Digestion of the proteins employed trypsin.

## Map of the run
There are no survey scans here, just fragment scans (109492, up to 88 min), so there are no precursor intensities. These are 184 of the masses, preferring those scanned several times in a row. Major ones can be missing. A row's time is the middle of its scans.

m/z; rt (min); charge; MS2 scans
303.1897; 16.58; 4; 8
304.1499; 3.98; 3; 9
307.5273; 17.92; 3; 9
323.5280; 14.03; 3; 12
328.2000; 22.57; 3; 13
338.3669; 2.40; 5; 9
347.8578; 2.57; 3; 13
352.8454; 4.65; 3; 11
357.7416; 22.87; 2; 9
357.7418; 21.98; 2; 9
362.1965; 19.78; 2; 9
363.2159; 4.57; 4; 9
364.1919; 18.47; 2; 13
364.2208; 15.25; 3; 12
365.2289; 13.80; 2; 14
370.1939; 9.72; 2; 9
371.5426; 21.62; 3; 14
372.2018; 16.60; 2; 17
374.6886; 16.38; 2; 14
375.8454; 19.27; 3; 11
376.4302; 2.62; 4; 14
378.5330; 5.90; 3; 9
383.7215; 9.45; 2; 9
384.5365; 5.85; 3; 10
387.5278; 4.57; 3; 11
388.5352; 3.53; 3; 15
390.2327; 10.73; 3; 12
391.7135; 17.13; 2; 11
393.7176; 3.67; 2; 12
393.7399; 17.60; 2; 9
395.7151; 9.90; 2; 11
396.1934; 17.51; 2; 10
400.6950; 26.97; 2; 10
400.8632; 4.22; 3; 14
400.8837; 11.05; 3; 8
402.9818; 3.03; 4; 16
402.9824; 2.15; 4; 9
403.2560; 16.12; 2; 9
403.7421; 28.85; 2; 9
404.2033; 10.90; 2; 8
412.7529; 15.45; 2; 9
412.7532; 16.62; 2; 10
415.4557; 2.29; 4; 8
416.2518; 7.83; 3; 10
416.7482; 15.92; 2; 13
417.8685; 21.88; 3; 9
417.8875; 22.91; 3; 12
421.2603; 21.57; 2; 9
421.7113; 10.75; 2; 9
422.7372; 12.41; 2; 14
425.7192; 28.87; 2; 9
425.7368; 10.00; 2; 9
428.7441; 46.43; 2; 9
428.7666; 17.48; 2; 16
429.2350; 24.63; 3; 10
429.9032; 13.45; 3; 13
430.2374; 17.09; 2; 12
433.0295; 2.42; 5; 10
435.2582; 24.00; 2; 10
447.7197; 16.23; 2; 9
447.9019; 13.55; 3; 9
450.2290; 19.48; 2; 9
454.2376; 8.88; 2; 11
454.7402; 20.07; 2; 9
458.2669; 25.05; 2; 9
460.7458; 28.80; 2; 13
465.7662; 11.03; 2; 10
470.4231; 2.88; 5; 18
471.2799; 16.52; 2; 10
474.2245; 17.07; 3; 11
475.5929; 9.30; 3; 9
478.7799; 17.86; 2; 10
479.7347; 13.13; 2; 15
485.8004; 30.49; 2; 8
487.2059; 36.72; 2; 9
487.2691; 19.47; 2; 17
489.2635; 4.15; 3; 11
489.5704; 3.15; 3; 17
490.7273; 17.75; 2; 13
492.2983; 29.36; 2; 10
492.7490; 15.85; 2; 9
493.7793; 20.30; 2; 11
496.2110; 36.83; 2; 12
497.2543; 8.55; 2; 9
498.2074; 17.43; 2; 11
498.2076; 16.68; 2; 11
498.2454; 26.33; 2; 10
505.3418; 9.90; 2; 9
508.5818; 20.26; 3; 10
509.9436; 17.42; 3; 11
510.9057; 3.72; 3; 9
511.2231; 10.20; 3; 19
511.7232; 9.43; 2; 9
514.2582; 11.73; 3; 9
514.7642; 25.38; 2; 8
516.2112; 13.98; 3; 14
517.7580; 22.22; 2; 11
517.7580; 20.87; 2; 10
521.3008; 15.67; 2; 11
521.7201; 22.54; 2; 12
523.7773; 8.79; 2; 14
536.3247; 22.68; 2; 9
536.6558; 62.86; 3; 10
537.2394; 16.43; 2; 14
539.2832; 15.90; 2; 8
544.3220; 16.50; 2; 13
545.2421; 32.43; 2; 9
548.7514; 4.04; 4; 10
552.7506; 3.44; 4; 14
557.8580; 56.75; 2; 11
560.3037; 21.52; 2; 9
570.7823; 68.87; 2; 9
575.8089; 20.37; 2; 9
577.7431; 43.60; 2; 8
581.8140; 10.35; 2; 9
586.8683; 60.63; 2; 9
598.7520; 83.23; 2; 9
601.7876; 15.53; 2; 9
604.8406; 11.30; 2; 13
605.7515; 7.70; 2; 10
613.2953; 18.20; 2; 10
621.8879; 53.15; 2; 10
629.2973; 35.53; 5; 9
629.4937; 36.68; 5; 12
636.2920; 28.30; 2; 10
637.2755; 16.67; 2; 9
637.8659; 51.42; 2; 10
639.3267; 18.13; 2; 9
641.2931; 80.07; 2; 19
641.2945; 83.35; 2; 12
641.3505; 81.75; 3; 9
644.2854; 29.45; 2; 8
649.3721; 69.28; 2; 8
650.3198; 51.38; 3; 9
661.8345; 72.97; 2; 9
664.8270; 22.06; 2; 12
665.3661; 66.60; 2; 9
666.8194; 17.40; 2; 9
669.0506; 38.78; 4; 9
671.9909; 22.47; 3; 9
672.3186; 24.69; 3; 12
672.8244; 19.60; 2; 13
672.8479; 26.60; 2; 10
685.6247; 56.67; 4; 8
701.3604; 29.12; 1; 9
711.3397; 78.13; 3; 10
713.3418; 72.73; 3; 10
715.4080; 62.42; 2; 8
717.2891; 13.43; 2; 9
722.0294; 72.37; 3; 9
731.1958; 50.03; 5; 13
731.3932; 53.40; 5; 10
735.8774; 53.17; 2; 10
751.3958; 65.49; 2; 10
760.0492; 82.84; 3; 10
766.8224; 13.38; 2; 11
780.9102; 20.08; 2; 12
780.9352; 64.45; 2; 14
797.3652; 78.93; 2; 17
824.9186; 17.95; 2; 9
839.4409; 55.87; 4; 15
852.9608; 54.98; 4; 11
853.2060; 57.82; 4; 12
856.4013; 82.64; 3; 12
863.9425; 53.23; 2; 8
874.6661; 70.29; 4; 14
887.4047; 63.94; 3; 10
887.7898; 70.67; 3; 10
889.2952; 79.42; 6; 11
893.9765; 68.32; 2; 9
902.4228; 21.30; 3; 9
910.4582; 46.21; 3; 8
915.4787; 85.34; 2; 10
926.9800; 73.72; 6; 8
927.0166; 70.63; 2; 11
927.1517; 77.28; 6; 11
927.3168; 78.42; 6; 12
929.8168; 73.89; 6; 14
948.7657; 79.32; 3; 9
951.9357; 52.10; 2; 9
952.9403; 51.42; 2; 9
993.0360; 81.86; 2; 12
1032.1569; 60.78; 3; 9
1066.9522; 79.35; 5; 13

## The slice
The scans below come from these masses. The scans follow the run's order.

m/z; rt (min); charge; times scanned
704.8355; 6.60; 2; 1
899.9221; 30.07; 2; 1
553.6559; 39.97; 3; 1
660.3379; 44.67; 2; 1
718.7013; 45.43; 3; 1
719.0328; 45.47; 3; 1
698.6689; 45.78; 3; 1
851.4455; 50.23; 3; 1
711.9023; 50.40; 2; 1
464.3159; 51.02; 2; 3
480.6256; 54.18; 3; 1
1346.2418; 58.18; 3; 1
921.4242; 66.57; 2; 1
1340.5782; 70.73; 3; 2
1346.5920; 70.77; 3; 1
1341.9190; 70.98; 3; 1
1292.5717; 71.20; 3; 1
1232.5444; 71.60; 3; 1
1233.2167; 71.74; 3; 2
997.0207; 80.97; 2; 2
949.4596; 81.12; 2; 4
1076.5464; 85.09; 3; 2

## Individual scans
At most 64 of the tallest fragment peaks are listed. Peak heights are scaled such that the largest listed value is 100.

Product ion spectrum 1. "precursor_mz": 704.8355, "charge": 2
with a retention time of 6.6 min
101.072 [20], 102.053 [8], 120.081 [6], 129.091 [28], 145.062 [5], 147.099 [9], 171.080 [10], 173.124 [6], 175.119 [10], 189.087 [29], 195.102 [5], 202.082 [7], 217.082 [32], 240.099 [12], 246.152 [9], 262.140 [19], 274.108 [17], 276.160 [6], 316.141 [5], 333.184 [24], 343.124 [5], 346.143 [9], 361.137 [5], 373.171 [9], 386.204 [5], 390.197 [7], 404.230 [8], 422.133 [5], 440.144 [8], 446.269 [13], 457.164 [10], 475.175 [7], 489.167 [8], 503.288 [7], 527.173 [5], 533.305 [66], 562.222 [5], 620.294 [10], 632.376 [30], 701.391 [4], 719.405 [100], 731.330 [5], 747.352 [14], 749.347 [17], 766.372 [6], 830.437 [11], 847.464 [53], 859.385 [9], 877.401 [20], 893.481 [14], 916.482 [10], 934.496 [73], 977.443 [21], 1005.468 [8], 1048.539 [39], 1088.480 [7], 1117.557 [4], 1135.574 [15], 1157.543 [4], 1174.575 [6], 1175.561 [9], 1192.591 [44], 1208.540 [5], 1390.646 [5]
Match: SEGSNSQSVSLSAR, probability 0.99
Interpreted peaks:
immonium Q	101.07
int GS	145.06
y1	175.12
a2	189.09
int SN	202.08
b2	217.08
y2	246.15
b3	274.11
y3	333.18
b4-H2O	343.12
b4	361.14
y4	446.27
b5-H2O	457.16
b5	475.18
y5	533.31
y6	632.38
y7-H2O	701.39
y7	719.41
y8-NH3	830.44
y8	847.46
y9-H2O	916.48
y9	934.50
y10	1048.54
y11-H2O	1117.56
y11	1135.57
y12-H2O	1174.58
y12-NH3	1175.56
y12	1192.59

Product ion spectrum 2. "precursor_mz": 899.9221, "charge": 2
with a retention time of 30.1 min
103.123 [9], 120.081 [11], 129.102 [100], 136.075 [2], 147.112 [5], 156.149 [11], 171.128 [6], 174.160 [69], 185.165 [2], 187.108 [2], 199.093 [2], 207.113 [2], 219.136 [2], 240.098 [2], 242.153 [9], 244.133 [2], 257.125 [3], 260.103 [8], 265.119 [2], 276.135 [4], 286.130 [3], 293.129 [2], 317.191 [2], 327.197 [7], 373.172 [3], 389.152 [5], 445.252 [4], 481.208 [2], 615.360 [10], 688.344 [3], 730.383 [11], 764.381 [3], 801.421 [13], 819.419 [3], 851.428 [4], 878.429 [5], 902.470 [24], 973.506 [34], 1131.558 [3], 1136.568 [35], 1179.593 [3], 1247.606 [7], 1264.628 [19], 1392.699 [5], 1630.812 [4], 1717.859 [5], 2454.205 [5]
Match: DGSFQQYATADAVQAAR, probability 0.99
Interpreted peaks:
immonium F	120.08
immonium Y	136.08
y3	317.19
y4	445.25
y6	615.36
y7	730.38
y8	801.42
y9	902.47
y10	973.51
y11	1136.57
y12-NH3	1247.61
y12	1264.63
y13	1392.70

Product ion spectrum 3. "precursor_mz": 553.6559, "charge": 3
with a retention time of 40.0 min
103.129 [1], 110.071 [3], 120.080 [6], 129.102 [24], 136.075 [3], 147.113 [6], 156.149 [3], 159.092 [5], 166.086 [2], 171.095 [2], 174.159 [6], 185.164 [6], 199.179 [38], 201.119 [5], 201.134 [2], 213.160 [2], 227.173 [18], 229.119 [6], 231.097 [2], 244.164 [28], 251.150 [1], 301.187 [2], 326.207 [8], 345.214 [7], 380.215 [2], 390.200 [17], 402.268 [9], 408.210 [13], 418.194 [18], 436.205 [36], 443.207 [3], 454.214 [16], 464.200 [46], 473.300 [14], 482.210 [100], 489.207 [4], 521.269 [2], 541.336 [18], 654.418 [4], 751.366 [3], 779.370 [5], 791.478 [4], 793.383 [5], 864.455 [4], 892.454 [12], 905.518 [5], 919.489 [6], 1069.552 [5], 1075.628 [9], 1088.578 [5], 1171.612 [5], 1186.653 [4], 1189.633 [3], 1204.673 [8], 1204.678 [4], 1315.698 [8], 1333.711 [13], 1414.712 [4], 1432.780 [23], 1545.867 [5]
Match: LLVEEGLNHLPVTPK, probability 0.99
Interpreted peaks:
immonium H	110.07
y1-H2O	129.10
y1	147.11
a2	199.18
b2	227.17
y2	244.16
y3	345.21
y5	541.34
y6	654.42
y7	791.48
y8	905.52
y10	1075.63
y11-H2O	1186.65
y11	1204.67
y12-H2O	1315.70
y12	1333.71
y13	1432.78
y14	1545.87

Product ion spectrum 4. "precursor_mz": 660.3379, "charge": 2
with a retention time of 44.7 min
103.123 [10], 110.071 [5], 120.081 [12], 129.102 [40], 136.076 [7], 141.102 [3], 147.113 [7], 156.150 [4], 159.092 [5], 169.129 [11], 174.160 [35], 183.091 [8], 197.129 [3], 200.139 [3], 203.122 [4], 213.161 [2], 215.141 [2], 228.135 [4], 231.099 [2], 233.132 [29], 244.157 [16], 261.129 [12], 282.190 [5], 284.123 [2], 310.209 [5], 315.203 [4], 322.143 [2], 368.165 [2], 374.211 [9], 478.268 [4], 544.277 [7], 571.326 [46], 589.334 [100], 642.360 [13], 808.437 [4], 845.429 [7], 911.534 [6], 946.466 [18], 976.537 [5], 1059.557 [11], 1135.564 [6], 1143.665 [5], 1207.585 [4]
Match: M[Oxidation]LITGYFYAPK, probability 0.99
Interpreted peaks:
immonium F	120.08
y1-H2O	129.10
immonium Y	136.08
y1	147.11
b2-CH4SO	197.13
a2	233.13
b2	261.13
y3	315.20
int TGY	322.14
int GYF	368.17
b3	374.21
y4	478.27
y7	845.43
y8	946.47
y9	1059.56

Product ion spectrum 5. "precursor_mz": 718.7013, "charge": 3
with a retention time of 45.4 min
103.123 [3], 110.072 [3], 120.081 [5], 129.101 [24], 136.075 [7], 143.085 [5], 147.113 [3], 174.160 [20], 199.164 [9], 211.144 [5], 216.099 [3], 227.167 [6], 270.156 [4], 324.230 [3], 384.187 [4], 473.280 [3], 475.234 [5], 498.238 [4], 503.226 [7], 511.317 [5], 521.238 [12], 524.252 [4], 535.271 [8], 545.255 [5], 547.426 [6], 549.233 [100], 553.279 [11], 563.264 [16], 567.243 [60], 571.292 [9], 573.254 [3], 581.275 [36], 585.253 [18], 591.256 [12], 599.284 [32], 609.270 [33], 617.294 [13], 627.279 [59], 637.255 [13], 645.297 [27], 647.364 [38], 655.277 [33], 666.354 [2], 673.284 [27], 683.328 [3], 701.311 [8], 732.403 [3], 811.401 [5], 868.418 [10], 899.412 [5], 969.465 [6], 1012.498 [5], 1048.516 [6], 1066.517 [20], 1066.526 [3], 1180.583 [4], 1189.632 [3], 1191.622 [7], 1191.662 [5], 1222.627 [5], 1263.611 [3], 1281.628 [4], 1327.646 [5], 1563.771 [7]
Match: LLYTVPTGQNPTGSSLSFDR picked at isotope +1, probability 0.90
Interpreted peaks:
immonium F	120.08
immonium Y	136.08
b4-H2O	473.28
y4	524.25
y13^2	683.33
y7	811.40
y8	868.42
y9	969.47
y10-H2O	1048.52
y10	1066.52
y11	1180.58
y15	1563.77

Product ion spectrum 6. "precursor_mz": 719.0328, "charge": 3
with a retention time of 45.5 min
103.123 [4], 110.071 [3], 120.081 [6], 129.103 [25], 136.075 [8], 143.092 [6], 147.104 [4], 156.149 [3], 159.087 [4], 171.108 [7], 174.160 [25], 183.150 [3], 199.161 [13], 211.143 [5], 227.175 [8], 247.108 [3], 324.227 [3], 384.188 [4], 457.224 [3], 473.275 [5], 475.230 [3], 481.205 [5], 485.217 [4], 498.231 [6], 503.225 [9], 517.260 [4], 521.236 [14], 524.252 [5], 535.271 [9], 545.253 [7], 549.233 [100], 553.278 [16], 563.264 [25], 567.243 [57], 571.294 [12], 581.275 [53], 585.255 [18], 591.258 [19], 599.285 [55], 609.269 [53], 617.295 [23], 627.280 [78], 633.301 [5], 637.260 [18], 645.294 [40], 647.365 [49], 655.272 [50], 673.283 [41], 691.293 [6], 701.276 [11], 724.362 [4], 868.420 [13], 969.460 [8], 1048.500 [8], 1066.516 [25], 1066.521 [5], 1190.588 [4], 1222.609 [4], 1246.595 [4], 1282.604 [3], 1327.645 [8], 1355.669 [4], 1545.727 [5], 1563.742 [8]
Match: LLYTVPTGQNPTGSSLSFDR picked at isotope +2, probability 0.85
Interpreted peaks:
immonium F	120.08
immonium Y	136.08
b2	227.18
b4-H2O	473.28
y4	524.25
y6	724.36
y8	868.42
y9	969.46
y10-H2O	1048.50
y10	1066.52
y15-H2O	1545.73
y15	1563.74

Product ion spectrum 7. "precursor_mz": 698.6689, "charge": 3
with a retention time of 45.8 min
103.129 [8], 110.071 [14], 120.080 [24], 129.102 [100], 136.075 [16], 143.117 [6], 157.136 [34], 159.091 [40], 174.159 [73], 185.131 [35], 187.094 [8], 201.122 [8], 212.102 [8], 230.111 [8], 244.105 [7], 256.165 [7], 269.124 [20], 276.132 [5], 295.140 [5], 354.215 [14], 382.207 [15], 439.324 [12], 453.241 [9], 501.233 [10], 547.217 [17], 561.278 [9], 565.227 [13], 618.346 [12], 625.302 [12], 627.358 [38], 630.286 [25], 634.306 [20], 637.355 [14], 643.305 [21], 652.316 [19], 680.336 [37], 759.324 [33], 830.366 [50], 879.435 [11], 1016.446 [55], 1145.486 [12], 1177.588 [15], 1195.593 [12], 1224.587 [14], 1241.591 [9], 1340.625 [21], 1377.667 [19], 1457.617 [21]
Match: AIAPGNIPNTEWAEEYYR, probability 0.90
Interpreted peaks:
immonium Y	136.08
a2	157.14
immonium W	159.09
b2	185.13
b3	256.17
int PGN	269.12
int PGNI	382.21
y4	630.29
y5	759.32
y6	830.37
y7	1016.45
y8	1145.49
y11	1457.62

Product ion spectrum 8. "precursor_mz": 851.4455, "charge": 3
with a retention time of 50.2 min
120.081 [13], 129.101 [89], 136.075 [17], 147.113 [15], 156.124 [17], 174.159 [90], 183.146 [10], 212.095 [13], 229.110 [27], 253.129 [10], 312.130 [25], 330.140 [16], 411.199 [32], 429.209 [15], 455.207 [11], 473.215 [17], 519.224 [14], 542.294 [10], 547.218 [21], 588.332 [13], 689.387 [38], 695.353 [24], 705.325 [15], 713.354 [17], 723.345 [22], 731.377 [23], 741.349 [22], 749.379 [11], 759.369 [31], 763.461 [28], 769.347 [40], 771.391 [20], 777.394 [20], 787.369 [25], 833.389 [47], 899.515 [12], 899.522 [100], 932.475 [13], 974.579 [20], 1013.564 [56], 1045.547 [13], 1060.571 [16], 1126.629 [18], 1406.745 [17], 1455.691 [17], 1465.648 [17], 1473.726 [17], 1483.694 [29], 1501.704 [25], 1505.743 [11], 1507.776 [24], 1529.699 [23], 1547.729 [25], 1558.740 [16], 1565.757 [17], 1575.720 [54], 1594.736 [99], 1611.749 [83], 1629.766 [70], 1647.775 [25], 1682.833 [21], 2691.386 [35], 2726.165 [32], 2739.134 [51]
Match: NNTVIVAEGAVDDQLNPITAEQIK, probability 0.90
Interpreted peaks:
y1-H2O	129.10
y1	147.11
b3-H2O	312.13
b3	330.14
b4-H2O	411.20
b4	429.21
b5	542.29
y5	588.33
y6	689.39
y8	899.52
y9	1013.56
y10	1126.63

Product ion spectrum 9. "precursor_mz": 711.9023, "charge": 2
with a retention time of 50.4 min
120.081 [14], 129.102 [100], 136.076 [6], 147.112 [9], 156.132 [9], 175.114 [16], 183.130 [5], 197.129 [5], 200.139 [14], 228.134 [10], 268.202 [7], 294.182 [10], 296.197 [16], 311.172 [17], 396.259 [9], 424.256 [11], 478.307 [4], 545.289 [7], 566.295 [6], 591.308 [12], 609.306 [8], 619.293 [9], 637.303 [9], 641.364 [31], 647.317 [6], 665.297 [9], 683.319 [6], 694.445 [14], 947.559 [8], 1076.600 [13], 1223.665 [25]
Match: AKFEELNLALFK, probability 0.99
Interpreted peaks:
immonium F	120.08
y1-H2O	129.10
y1	147.11
b2	200.14
y2	294.18
y4	478.31
y8	947.56
y9	1076.60
y10	1223.67

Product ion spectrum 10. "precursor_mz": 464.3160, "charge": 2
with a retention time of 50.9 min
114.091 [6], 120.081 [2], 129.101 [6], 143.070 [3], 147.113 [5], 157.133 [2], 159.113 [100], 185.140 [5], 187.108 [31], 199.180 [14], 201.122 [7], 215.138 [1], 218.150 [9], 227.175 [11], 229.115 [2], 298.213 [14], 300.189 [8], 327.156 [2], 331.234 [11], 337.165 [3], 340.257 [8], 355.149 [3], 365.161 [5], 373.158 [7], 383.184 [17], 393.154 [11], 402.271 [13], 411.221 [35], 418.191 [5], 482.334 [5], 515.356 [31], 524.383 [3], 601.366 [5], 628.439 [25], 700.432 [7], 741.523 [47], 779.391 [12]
Match: SVLILALAK, probability 0.99
Interpreted peaks:
y1-H2O	129.10
y1	147.11
a2	159.11
b2	187.11
int LI-CO	199.18
y2-NH3	201.12
y2	218.15
int LI	227.18
int ILA	298.21
b3	300.19
y3	331.23
int LIL	340.26
y4	402.27
y5	515.36
y6	628.44
y7	741.52

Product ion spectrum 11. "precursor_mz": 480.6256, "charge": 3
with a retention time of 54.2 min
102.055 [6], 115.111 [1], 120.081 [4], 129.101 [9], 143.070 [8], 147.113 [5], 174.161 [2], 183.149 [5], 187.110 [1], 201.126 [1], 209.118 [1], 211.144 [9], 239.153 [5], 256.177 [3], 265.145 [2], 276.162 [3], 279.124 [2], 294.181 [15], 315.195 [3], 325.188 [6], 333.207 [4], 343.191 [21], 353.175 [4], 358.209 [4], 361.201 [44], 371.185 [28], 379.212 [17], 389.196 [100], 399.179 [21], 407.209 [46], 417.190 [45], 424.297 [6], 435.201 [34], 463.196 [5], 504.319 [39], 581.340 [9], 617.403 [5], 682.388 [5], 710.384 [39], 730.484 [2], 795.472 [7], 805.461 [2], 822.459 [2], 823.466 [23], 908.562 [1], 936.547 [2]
Match: VRPVEELIPLFK, probability 0.99
Interpreted peaks:
immonium E	102.06
b2-NH3^2	120.08
y1-H2O	129.10
y1	147.11
b2-NH3	239.15
b2	256.18
y2	294.18
y4	504.32
b5	581.34
y5	617.40
a6	682.39
b6	710.38
y6	730.48
a7	795.47
b7-H2O	805.46
b7	823.47
a8	908.56
b8	936.55

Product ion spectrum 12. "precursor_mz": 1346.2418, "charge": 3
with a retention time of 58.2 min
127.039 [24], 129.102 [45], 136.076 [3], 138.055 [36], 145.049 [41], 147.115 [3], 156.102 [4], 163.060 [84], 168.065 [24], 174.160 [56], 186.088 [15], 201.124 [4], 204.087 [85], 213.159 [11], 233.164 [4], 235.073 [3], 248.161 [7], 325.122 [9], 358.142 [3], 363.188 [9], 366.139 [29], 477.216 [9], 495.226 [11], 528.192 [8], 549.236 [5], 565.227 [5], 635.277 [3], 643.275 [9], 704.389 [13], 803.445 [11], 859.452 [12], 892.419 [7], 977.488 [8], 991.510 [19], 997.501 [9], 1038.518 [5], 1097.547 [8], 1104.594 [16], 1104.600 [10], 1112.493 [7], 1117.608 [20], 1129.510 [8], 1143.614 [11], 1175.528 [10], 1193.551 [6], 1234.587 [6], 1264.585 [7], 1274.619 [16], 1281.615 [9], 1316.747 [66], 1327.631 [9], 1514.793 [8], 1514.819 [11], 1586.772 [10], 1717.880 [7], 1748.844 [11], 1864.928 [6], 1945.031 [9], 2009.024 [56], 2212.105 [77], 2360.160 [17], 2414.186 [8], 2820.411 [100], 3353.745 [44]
Match: FISM[Oxidation]PSN[Glycan:HexNAc2Hex10]VSNIVDLLDTK picked at isotope +1, probability 0.90
Interpreted peaks:
y1-H2O	129.10
oxonium HexNAc fragment	138.06
y1	147.12
oxonium HexNAc-2H2O	168.07
oxonium HexNAc	204.09
a2	233.16
y2	248.16
y3	363.19
oxonium HexHexNAc	366.14
b4-H2O	477.22
b4	495.23
oxonium Hex2HexNAc	528.19
y6	704.39
y7	803.45
b8	892.42
y10	1117.61
y14	1514.79
y16	1748.84
Y0	2009.02
Y1	2212.11

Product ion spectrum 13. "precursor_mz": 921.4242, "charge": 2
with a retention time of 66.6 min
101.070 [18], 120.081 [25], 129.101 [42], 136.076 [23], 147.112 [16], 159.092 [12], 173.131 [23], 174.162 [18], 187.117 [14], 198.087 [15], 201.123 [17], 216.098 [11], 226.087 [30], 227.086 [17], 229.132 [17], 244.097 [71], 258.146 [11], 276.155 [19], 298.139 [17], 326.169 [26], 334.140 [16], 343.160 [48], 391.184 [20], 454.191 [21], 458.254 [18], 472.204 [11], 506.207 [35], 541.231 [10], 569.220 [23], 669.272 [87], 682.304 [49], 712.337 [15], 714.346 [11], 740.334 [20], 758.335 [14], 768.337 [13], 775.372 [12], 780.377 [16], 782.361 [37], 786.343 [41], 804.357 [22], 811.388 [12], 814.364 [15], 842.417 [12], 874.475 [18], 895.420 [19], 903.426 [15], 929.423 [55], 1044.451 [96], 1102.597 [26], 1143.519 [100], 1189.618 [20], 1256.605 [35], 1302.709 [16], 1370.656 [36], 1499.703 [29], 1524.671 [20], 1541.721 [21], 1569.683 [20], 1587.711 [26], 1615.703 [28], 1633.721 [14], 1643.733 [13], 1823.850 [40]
Match: QDVENLVDFIYDDEK, probability 0.99
Interpreted peaks:
a1	101.07
immonium F	120.08
y1-H2O	129.10
immonium Y	136.08
y1	147.11
a2	216.10
b2	244.10
y2-H2O	258.15
y2	276.16
b3	343.16
y3	391.18
b4-H2O	454.19
b4	472.20
y4	506.21
b5-NH3	569.22
y5	669.27
b6-NH3	682.30
y6	782.36
b8-H2O	895.42
y7	929.42
y8	1044.45
y9	1143.52
y10	1256.61
y11	1370.66
y12	1499.70

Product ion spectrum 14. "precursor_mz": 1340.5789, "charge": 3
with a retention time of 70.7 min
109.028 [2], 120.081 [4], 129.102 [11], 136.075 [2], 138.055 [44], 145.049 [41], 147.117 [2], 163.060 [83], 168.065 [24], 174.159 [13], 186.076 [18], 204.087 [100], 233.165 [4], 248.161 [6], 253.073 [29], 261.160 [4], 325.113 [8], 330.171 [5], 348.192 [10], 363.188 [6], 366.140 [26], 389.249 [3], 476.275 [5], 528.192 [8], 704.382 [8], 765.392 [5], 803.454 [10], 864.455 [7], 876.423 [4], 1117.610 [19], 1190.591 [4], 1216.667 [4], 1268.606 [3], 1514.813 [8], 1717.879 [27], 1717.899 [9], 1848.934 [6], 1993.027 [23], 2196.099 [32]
Match: FISMPSN[Glycan:HexNAc2Hex10]VSNIVDLLDTK, probability 0.90
Interpreted peaks:
immonium F	120.08
y1-H2O	129.10
oxonium HexNAc fragment	138.06
oxonium HexNAc-2H2O	168.07
oxonium HexNAc-H2O	186.08
oxonium HexNAc	204.09
a2	233.17
y2	248.16
b2	261.16
b3	348.19
y3	363.19
oxonium HexHexNAc	366.14
y4	476.28
oxonium Hex2HexNAc	528.19
y6	704.38
y7	803.45
b8	876.42
y10	1117.61
b11	1190.59
y11	1216.67
y14	1514.81
Y0	1993.03
Y1	2196.10

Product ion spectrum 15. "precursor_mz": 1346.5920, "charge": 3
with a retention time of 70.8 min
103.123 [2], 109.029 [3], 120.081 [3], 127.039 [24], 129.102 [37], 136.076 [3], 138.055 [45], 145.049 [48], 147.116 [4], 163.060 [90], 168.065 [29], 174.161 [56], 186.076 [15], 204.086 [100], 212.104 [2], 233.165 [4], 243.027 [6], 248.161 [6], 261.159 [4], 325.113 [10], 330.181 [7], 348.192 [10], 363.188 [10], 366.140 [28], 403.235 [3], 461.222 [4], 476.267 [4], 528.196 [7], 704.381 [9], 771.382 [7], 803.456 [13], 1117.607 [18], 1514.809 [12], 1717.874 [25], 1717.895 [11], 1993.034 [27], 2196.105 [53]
Match: FISMPSNVSNIVDLLDTK with an N-glycan of about 2044 Da, composition not settled, taking the precursor as the M+1 isotope peak, probability 0.90
Interpreted peaks:
immonium F	120.08
y1-H2O	129.10
oxonium HexNAc fragment	138.06
oxonium HexNAc-2H2O	168.07
oxonium HexNAc-H2O	186.08
oxonium HexNAc	204.09
a2	233.17
y2	248.16
b2	261.16
b3-H2O	330.18
b3	348.19
y3	363.19
oxonium HexHexNAc	366.14
b4-H2O	461.22
y4	476.27
oxonium Hex2HexNAc	528.20
y6	704.38
y7	803.46
y10	1117.61
y14	1514.81
Y0	1993.03
Y1	2196.11

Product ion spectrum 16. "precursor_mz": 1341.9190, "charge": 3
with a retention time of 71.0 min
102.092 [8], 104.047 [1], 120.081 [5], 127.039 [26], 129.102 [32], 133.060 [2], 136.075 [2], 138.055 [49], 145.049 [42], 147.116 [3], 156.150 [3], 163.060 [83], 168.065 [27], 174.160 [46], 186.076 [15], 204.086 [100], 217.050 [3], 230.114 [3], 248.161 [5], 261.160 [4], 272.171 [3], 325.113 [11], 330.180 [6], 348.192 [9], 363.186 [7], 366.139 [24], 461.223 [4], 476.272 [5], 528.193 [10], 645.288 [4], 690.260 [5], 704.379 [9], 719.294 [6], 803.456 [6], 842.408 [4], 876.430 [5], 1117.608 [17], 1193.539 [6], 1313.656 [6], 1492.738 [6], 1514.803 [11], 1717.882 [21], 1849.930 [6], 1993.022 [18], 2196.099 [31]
Match: FISMPSNVSNIVDLLDTK with an N-glycan of about 2029 Da, composition not settled, taking the precursor as the M+2 isotope peak, probability 0.90
Interpreted peaks:
immonium F	120.08
y1-H2O	129.10
oxonium HexNAc fragment	138.06
y1	147.12
oxonium HexNAc-2H2O	168.07
oxonium HexNAc-H2O	186.08
oxonium HexNAc	204.09
y2	248.16
b2	261.16
b3-H2O	330.18
b3	348.19
y3	363.19
oxonium HexHexNAc	366.14
b4-H2O	461.22
y4	476.27
oxonium Hex2HexNAc	528.19
y6	704.38
y7	803.46
b8	876.43
y10	1117.61
y14	1514.80
Y0	1993.02
Y1	2196.10

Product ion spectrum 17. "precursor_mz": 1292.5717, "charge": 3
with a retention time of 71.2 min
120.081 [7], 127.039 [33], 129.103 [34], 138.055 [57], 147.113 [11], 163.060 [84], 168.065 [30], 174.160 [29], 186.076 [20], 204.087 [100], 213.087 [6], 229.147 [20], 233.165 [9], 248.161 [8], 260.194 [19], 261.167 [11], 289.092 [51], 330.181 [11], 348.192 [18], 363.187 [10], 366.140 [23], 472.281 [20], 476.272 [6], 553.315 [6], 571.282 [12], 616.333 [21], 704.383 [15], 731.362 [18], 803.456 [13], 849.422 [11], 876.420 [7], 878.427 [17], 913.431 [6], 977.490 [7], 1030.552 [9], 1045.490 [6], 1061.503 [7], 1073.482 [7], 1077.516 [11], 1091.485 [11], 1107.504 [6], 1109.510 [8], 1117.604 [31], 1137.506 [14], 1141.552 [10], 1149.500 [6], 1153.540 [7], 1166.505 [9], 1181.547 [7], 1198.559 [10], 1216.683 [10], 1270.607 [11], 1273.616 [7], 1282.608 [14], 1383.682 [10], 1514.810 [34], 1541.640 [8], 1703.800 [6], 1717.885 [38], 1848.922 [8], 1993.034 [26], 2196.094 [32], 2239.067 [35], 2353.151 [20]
Match: FISMPSNVSNIVDLLDTK, glycosylated (about 1882 Da of glycan, composition uncertain), taking the precursor as the M+1 isotope peak, probability 0.90
Interpreted peaks:
immonium F	120.08
y1-H2O	129.10
oxonium HexNAc fragment	138.06
y1	147.11
oxonium HexNAc-2H2O	168.07
oxonium HexNAc-H2O	186.08
oxonium HexNAc	204.09
a2	233.17
y2	248.16
b3-H2O	330.18
b3	348.19
y3	363.19
oxonium HexHexNAc	366.14
y4	476.27
y6	704.38
y7	803.46
b8	876.42
b10	1077.52
y10	1117.60
y11	1216.68
y14	1514.81
Y0	1993.03
Y1	2196.09

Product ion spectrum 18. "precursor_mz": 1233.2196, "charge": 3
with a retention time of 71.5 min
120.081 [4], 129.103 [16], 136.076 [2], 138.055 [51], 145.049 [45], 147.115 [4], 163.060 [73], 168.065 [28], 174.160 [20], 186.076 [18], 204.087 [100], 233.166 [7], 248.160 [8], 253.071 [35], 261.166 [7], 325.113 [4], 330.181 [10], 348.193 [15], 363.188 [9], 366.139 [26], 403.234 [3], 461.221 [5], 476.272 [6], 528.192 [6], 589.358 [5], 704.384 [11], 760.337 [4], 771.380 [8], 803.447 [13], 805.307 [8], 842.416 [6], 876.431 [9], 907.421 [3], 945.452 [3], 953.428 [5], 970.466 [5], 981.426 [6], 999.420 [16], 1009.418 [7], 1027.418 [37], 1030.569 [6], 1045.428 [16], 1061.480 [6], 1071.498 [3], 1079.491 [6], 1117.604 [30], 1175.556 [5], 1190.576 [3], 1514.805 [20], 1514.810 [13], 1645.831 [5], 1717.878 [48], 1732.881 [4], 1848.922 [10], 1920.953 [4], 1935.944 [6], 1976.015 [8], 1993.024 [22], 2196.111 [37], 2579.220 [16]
Match: FISMPSNVSNIVDLLDTK, glycosylated (about 1705 Da of glycan, composition uncertain), probability 0.90
Interpreted peaks:
immonium F	120.08
y1-H2O	129.10
oxonium HexNAc fragment	138.06
y1	147.12
oxonium HexNAc-2H2O	168.07
oxonium HexNAc-H2O	186.08
oxonium HexNAc	204.09
a2	233.17
y2	248.16
b3-H2O	330.18
b3	348.19
y3	363.19
oxonium HexHexNAc	366.14
b4-H2O	461.22
y4	476.27
oxonium Hex2HexNAc	528.19
y5	589.36
y6	704.38
b7-NH3	760.34
y7	803.45
b8	876.43
b9-H2O	945.45
y9	1030.57
y10	1117.60
b11	1190.58
y14	1514.81
y15	1645.83
y16	1732.88
Y0	1993.02
Y1	2196.11

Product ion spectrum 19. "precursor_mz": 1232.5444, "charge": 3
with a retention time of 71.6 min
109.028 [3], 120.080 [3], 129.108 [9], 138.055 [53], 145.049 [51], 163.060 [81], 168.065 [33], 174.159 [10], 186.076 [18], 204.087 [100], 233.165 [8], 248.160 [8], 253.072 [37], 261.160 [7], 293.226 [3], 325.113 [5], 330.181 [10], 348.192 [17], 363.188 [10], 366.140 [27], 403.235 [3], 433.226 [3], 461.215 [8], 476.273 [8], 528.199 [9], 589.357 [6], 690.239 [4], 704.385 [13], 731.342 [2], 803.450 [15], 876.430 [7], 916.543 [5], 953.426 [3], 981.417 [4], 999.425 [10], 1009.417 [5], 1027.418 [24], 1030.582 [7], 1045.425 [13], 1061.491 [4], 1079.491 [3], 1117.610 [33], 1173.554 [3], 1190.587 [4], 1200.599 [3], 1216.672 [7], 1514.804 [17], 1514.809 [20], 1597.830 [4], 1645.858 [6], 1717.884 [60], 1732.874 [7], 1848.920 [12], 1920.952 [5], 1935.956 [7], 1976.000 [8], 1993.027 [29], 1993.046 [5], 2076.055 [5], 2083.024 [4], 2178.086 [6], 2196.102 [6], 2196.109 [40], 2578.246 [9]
Match: FISMPSN[Glycan:HexNAc2Hex8]VSNIVDLLDTK, probability 0.90
Interpreted peaks:
immonium F	120.08
oxonium HexNAc fragment	138.06
oxonium HexNAc-2H2O	168.07
oxonium HexNAc-H2O	186.08
oxonium HexNAc	204.09
a2	233.17
y2	248.16
b2	261.16
b3-H2O	330.18
b3	348.19
y3	363.19
oxonium HexHexNAc	366.14
b4-H2O	461.22
y4	476.27
oxonium Hex2HexNAc	528.20
y5	589.36
y6	704.39
y7	803.45
b8	876.43
y8	916.54
y9	1030.58
y10	1117.61
b11-NH3	1173.55
b11	1190.59
y11	1216.67
y14	1514.80
y15	1645.86
y16	1732.87
Y0	1993.03
Y1	2196.11

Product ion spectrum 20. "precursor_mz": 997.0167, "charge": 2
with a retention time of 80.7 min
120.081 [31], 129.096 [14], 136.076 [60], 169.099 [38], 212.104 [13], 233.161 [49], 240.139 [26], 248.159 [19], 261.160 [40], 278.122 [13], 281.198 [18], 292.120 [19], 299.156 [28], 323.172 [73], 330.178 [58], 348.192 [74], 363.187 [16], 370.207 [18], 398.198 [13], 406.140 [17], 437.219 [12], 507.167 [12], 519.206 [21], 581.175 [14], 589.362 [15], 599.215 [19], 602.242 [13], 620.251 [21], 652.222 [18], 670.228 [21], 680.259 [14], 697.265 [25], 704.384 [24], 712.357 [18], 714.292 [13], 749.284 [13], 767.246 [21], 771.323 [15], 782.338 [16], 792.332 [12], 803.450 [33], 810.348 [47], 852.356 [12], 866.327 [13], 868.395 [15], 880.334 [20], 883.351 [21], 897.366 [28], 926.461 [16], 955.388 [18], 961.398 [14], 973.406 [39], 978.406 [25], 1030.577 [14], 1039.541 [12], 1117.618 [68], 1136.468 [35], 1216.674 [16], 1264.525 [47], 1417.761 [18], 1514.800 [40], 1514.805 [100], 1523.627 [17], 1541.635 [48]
Match: FISMPSNVSNIVDLLDTK, probability 0.99
Interpreted peaks:
immonium F	120.08
a2	233.16
y2	248.16
b2	261.16
b3-H2O	330.18
b3	348.19
y3	363.19
y5	589.36
y6	704.38
y7	803.45
y9	1030.58
y10	1117.62
y11	1216.67
y13	1417.76
y14	1514.81

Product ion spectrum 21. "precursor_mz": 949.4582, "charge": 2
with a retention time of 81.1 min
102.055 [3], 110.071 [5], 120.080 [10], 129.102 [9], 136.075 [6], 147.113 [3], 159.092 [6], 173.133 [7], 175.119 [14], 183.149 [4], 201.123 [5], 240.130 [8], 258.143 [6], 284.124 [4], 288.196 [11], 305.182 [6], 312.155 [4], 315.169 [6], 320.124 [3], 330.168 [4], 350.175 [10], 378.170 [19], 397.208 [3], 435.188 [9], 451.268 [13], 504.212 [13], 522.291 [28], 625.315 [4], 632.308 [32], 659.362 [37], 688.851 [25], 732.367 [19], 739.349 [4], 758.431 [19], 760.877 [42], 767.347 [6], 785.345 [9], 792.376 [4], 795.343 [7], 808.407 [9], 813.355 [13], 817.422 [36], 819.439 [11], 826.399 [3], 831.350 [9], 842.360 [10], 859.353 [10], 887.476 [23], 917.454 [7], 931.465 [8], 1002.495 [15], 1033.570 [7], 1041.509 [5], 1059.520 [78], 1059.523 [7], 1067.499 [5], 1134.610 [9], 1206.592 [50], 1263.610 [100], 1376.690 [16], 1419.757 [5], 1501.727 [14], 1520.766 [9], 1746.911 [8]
Match: C[Trioxidation]LLGSLGFGDEVHAYLR, probability 0.90
Interpreted peaks:
immonium E	102.06
immonium H	110.07
immonium F	120.08
immonium Y	136.08
y1	175.12
int SL	201.12
int LGS	258.14
int GSLG	315.17
int FGD	320.12
a3	350.18
b3	378.17
b4	435.19
y3	451.27
b5-H2O	504.21
y11^2	632.31
y5	659.36
y12^2	688.85
y13^2	732.37
y6	758.43
y14^2	760.88
y15-H2O^2	808.41
y15^2	817.42
y7	887.48
y8	1002.50
y9-H2O	1041.51
y9	1059.52
y10	1206.59
y11	1263.61
y12	1376.69
y14	1520.77
y16	1746.91

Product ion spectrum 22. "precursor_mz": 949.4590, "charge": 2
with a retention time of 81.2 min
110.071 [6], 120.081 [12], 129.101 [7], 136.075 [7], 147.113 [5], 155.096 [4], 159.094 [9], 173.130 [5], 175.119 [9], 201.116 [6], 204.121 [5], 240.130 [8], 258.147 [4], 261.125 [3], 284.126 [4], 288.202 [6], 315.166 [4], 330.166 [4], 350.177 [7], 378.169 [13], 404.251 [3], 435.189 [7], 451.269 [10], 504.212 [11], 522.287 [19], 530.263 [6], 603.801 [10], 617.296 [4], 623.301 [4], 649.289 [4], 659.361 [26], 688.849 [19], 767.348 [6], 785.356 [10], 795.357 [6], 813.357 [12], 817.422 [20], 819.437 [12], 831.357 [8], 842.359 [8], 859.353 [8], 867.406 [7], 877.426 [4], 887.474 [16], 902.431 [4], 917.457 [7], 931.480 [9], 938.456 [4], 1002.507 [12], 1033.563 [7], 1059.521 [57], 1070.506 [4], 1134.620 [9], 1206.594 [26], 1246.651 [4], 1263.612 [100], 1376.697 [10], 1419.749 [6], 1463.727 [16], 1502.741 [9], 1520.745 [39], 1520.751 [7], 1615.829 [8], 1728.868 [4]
Same precursor as scan 21 and at about the same time. Recurring here: scan 21's y8, y9, y10, y11, y12, y12^2, y14 and y15^2.
Match: C[Trioxidation]LLGSLGFGDEVHAYLR, probability 0.85
Interpreted peaks:
immonium H	110.07
immonium F	120.08
immonium Y	136.08
y1	175.12
int LGS	258.15
y2	288.20
int GSLG	315.17
a3	350.18
b3	378.17
b4	435.19
y3	451.27
b5-H2O	504.21
y9^2	530.26
y10^2	603.80
b6-H2O	617.30
y11-H2O^2	623.30
y5	659.36
y12^2	688.85
y15^2	817.42
y7	887.47
y8	1002.51
y9	1059.52
y10	1206.59
y11	1263.61
y12	1376.70
y13	1463.73
y14-H2O	1502.74
y14	1520.75
y15-H2O	1615.83

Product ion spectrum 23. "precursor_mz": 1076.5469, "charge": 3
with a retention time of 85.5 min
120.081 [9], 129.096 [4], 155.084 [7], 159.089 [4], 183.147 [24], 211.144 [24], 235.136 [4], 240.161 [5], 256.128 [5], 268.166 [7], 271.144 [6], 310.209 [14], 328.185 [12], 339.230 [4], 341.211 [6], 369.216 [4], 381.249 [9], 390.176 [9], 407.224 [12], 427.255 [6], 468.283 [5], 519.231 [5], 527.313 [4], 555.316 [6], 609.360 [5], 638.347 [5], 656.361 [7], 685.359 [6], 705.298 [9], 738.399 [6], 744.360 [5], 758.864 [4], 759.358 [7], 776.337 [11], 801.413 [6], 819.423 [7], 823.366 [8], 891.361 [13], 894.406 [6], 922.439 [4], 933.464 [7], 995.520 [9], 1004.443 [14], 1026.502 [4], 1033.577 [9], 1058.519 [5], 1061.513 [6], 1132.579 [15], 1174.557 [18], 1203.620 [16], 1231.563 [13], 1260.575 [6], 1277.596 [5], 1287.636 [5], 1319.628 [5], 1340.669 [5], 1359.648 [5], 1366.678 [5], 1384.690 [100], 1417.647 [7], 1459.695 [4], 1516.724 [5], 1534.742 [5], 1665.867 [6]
Match: LDVVQTYNQDTVTGPLVPLVAIDAWEHAY, probability 0.99
Interpreted peaks:
immonium W	159.09
int PL-CO	183.15
int PL	211.14
int TGP	256.13
int GPL	268.17
b3	328.19
int PLVA	381.25
y3	390.18
b4	427.26
b5	555.32
int PLVAID	609.36
b6-H2O	638.35
b6	656.36
y5	705.30
y6	776.34
b7-H2O	801.41
b7	819.42
y7	891.36
b8	933.46
y8	1004.44
b9	1061.51
y10	1174.56
b11-NH3	1260.58
b11	1277.60
y11	1287.64
b12-NH3	1359.65
y12-H2O	1366.68
y12	1384.69
b13-H2O	1459.70
b14-H2O	1516.72
b14	1534.74

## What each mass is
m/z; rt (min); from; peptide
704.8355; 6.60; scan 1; SEGSNSQSVSLSAR
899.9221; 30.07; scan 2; DGSFQQYATADAVQAAR
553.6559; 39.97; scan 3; LLVEEGLNHLPVTPK
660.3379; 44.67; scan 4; M[Oxidation]LITGYFYAPK
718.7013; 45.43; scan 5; LLYTVPTGQNPTGSSLSFDR picked at isotope +1
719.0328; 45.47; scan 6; LLYTVPTGQNPTGSSLSFDR picked at isotope +2
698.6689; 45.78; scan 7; AIAPGNIPNTEWAEEYYR
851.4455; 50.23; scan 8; NNTVIVAEGAVDDQLNPITAEQIK
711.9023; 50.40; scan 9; AKFEELNLALFK
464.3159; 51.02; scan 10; SVLILALAK
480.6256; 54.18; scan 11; VRPVEELIPLFK
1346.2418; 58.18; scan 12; FISM[Oxidation]PSN[Glycan:HexNAc2Hex10]VSNIVDLLDTK picked at isotope +1
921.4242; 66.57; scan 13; QDVENLVDFIYDDEK
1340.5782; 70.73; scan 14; FISMPSN[Glycan:HexNAc2Hex10]VSNIVDLLDTK
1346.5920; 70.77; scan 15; FISMPSNVSNIVDLLDTK carrying about 2044 Da of N-glycan of unsettled composition, taking the precursor as the M+1 isotope peak
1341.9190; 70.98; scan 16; FISMPSNVSNIVDLLDTK, glycosylated (about 2029 Da of glycan, composition uncertain), taking the precursor as the M+2 isotope peak
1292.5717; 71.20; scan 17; FISMPSNVSNIVDLLDTK carrying about 1882 Da of N-glycan of unsettled composition, taking the precursor as the M+1 isotope peak
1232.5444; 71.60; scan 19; FISMPSN[Glycan:HexNAc2Hex8]VSNIVDLLDTK
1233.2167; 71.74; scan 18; FISMPSNVSNIVDLLDTK with an N-glycan of about 1705 Da, composition not settled
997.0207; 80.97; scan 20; FISMPSNVSNIVDLLDTK
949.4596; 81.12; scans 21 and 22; C[Trioxidation]LLGSLGFGDEVHAYLR
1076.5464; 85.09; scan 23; LDVVQTYNQDTVTGPLVPLVAIDAWEHAY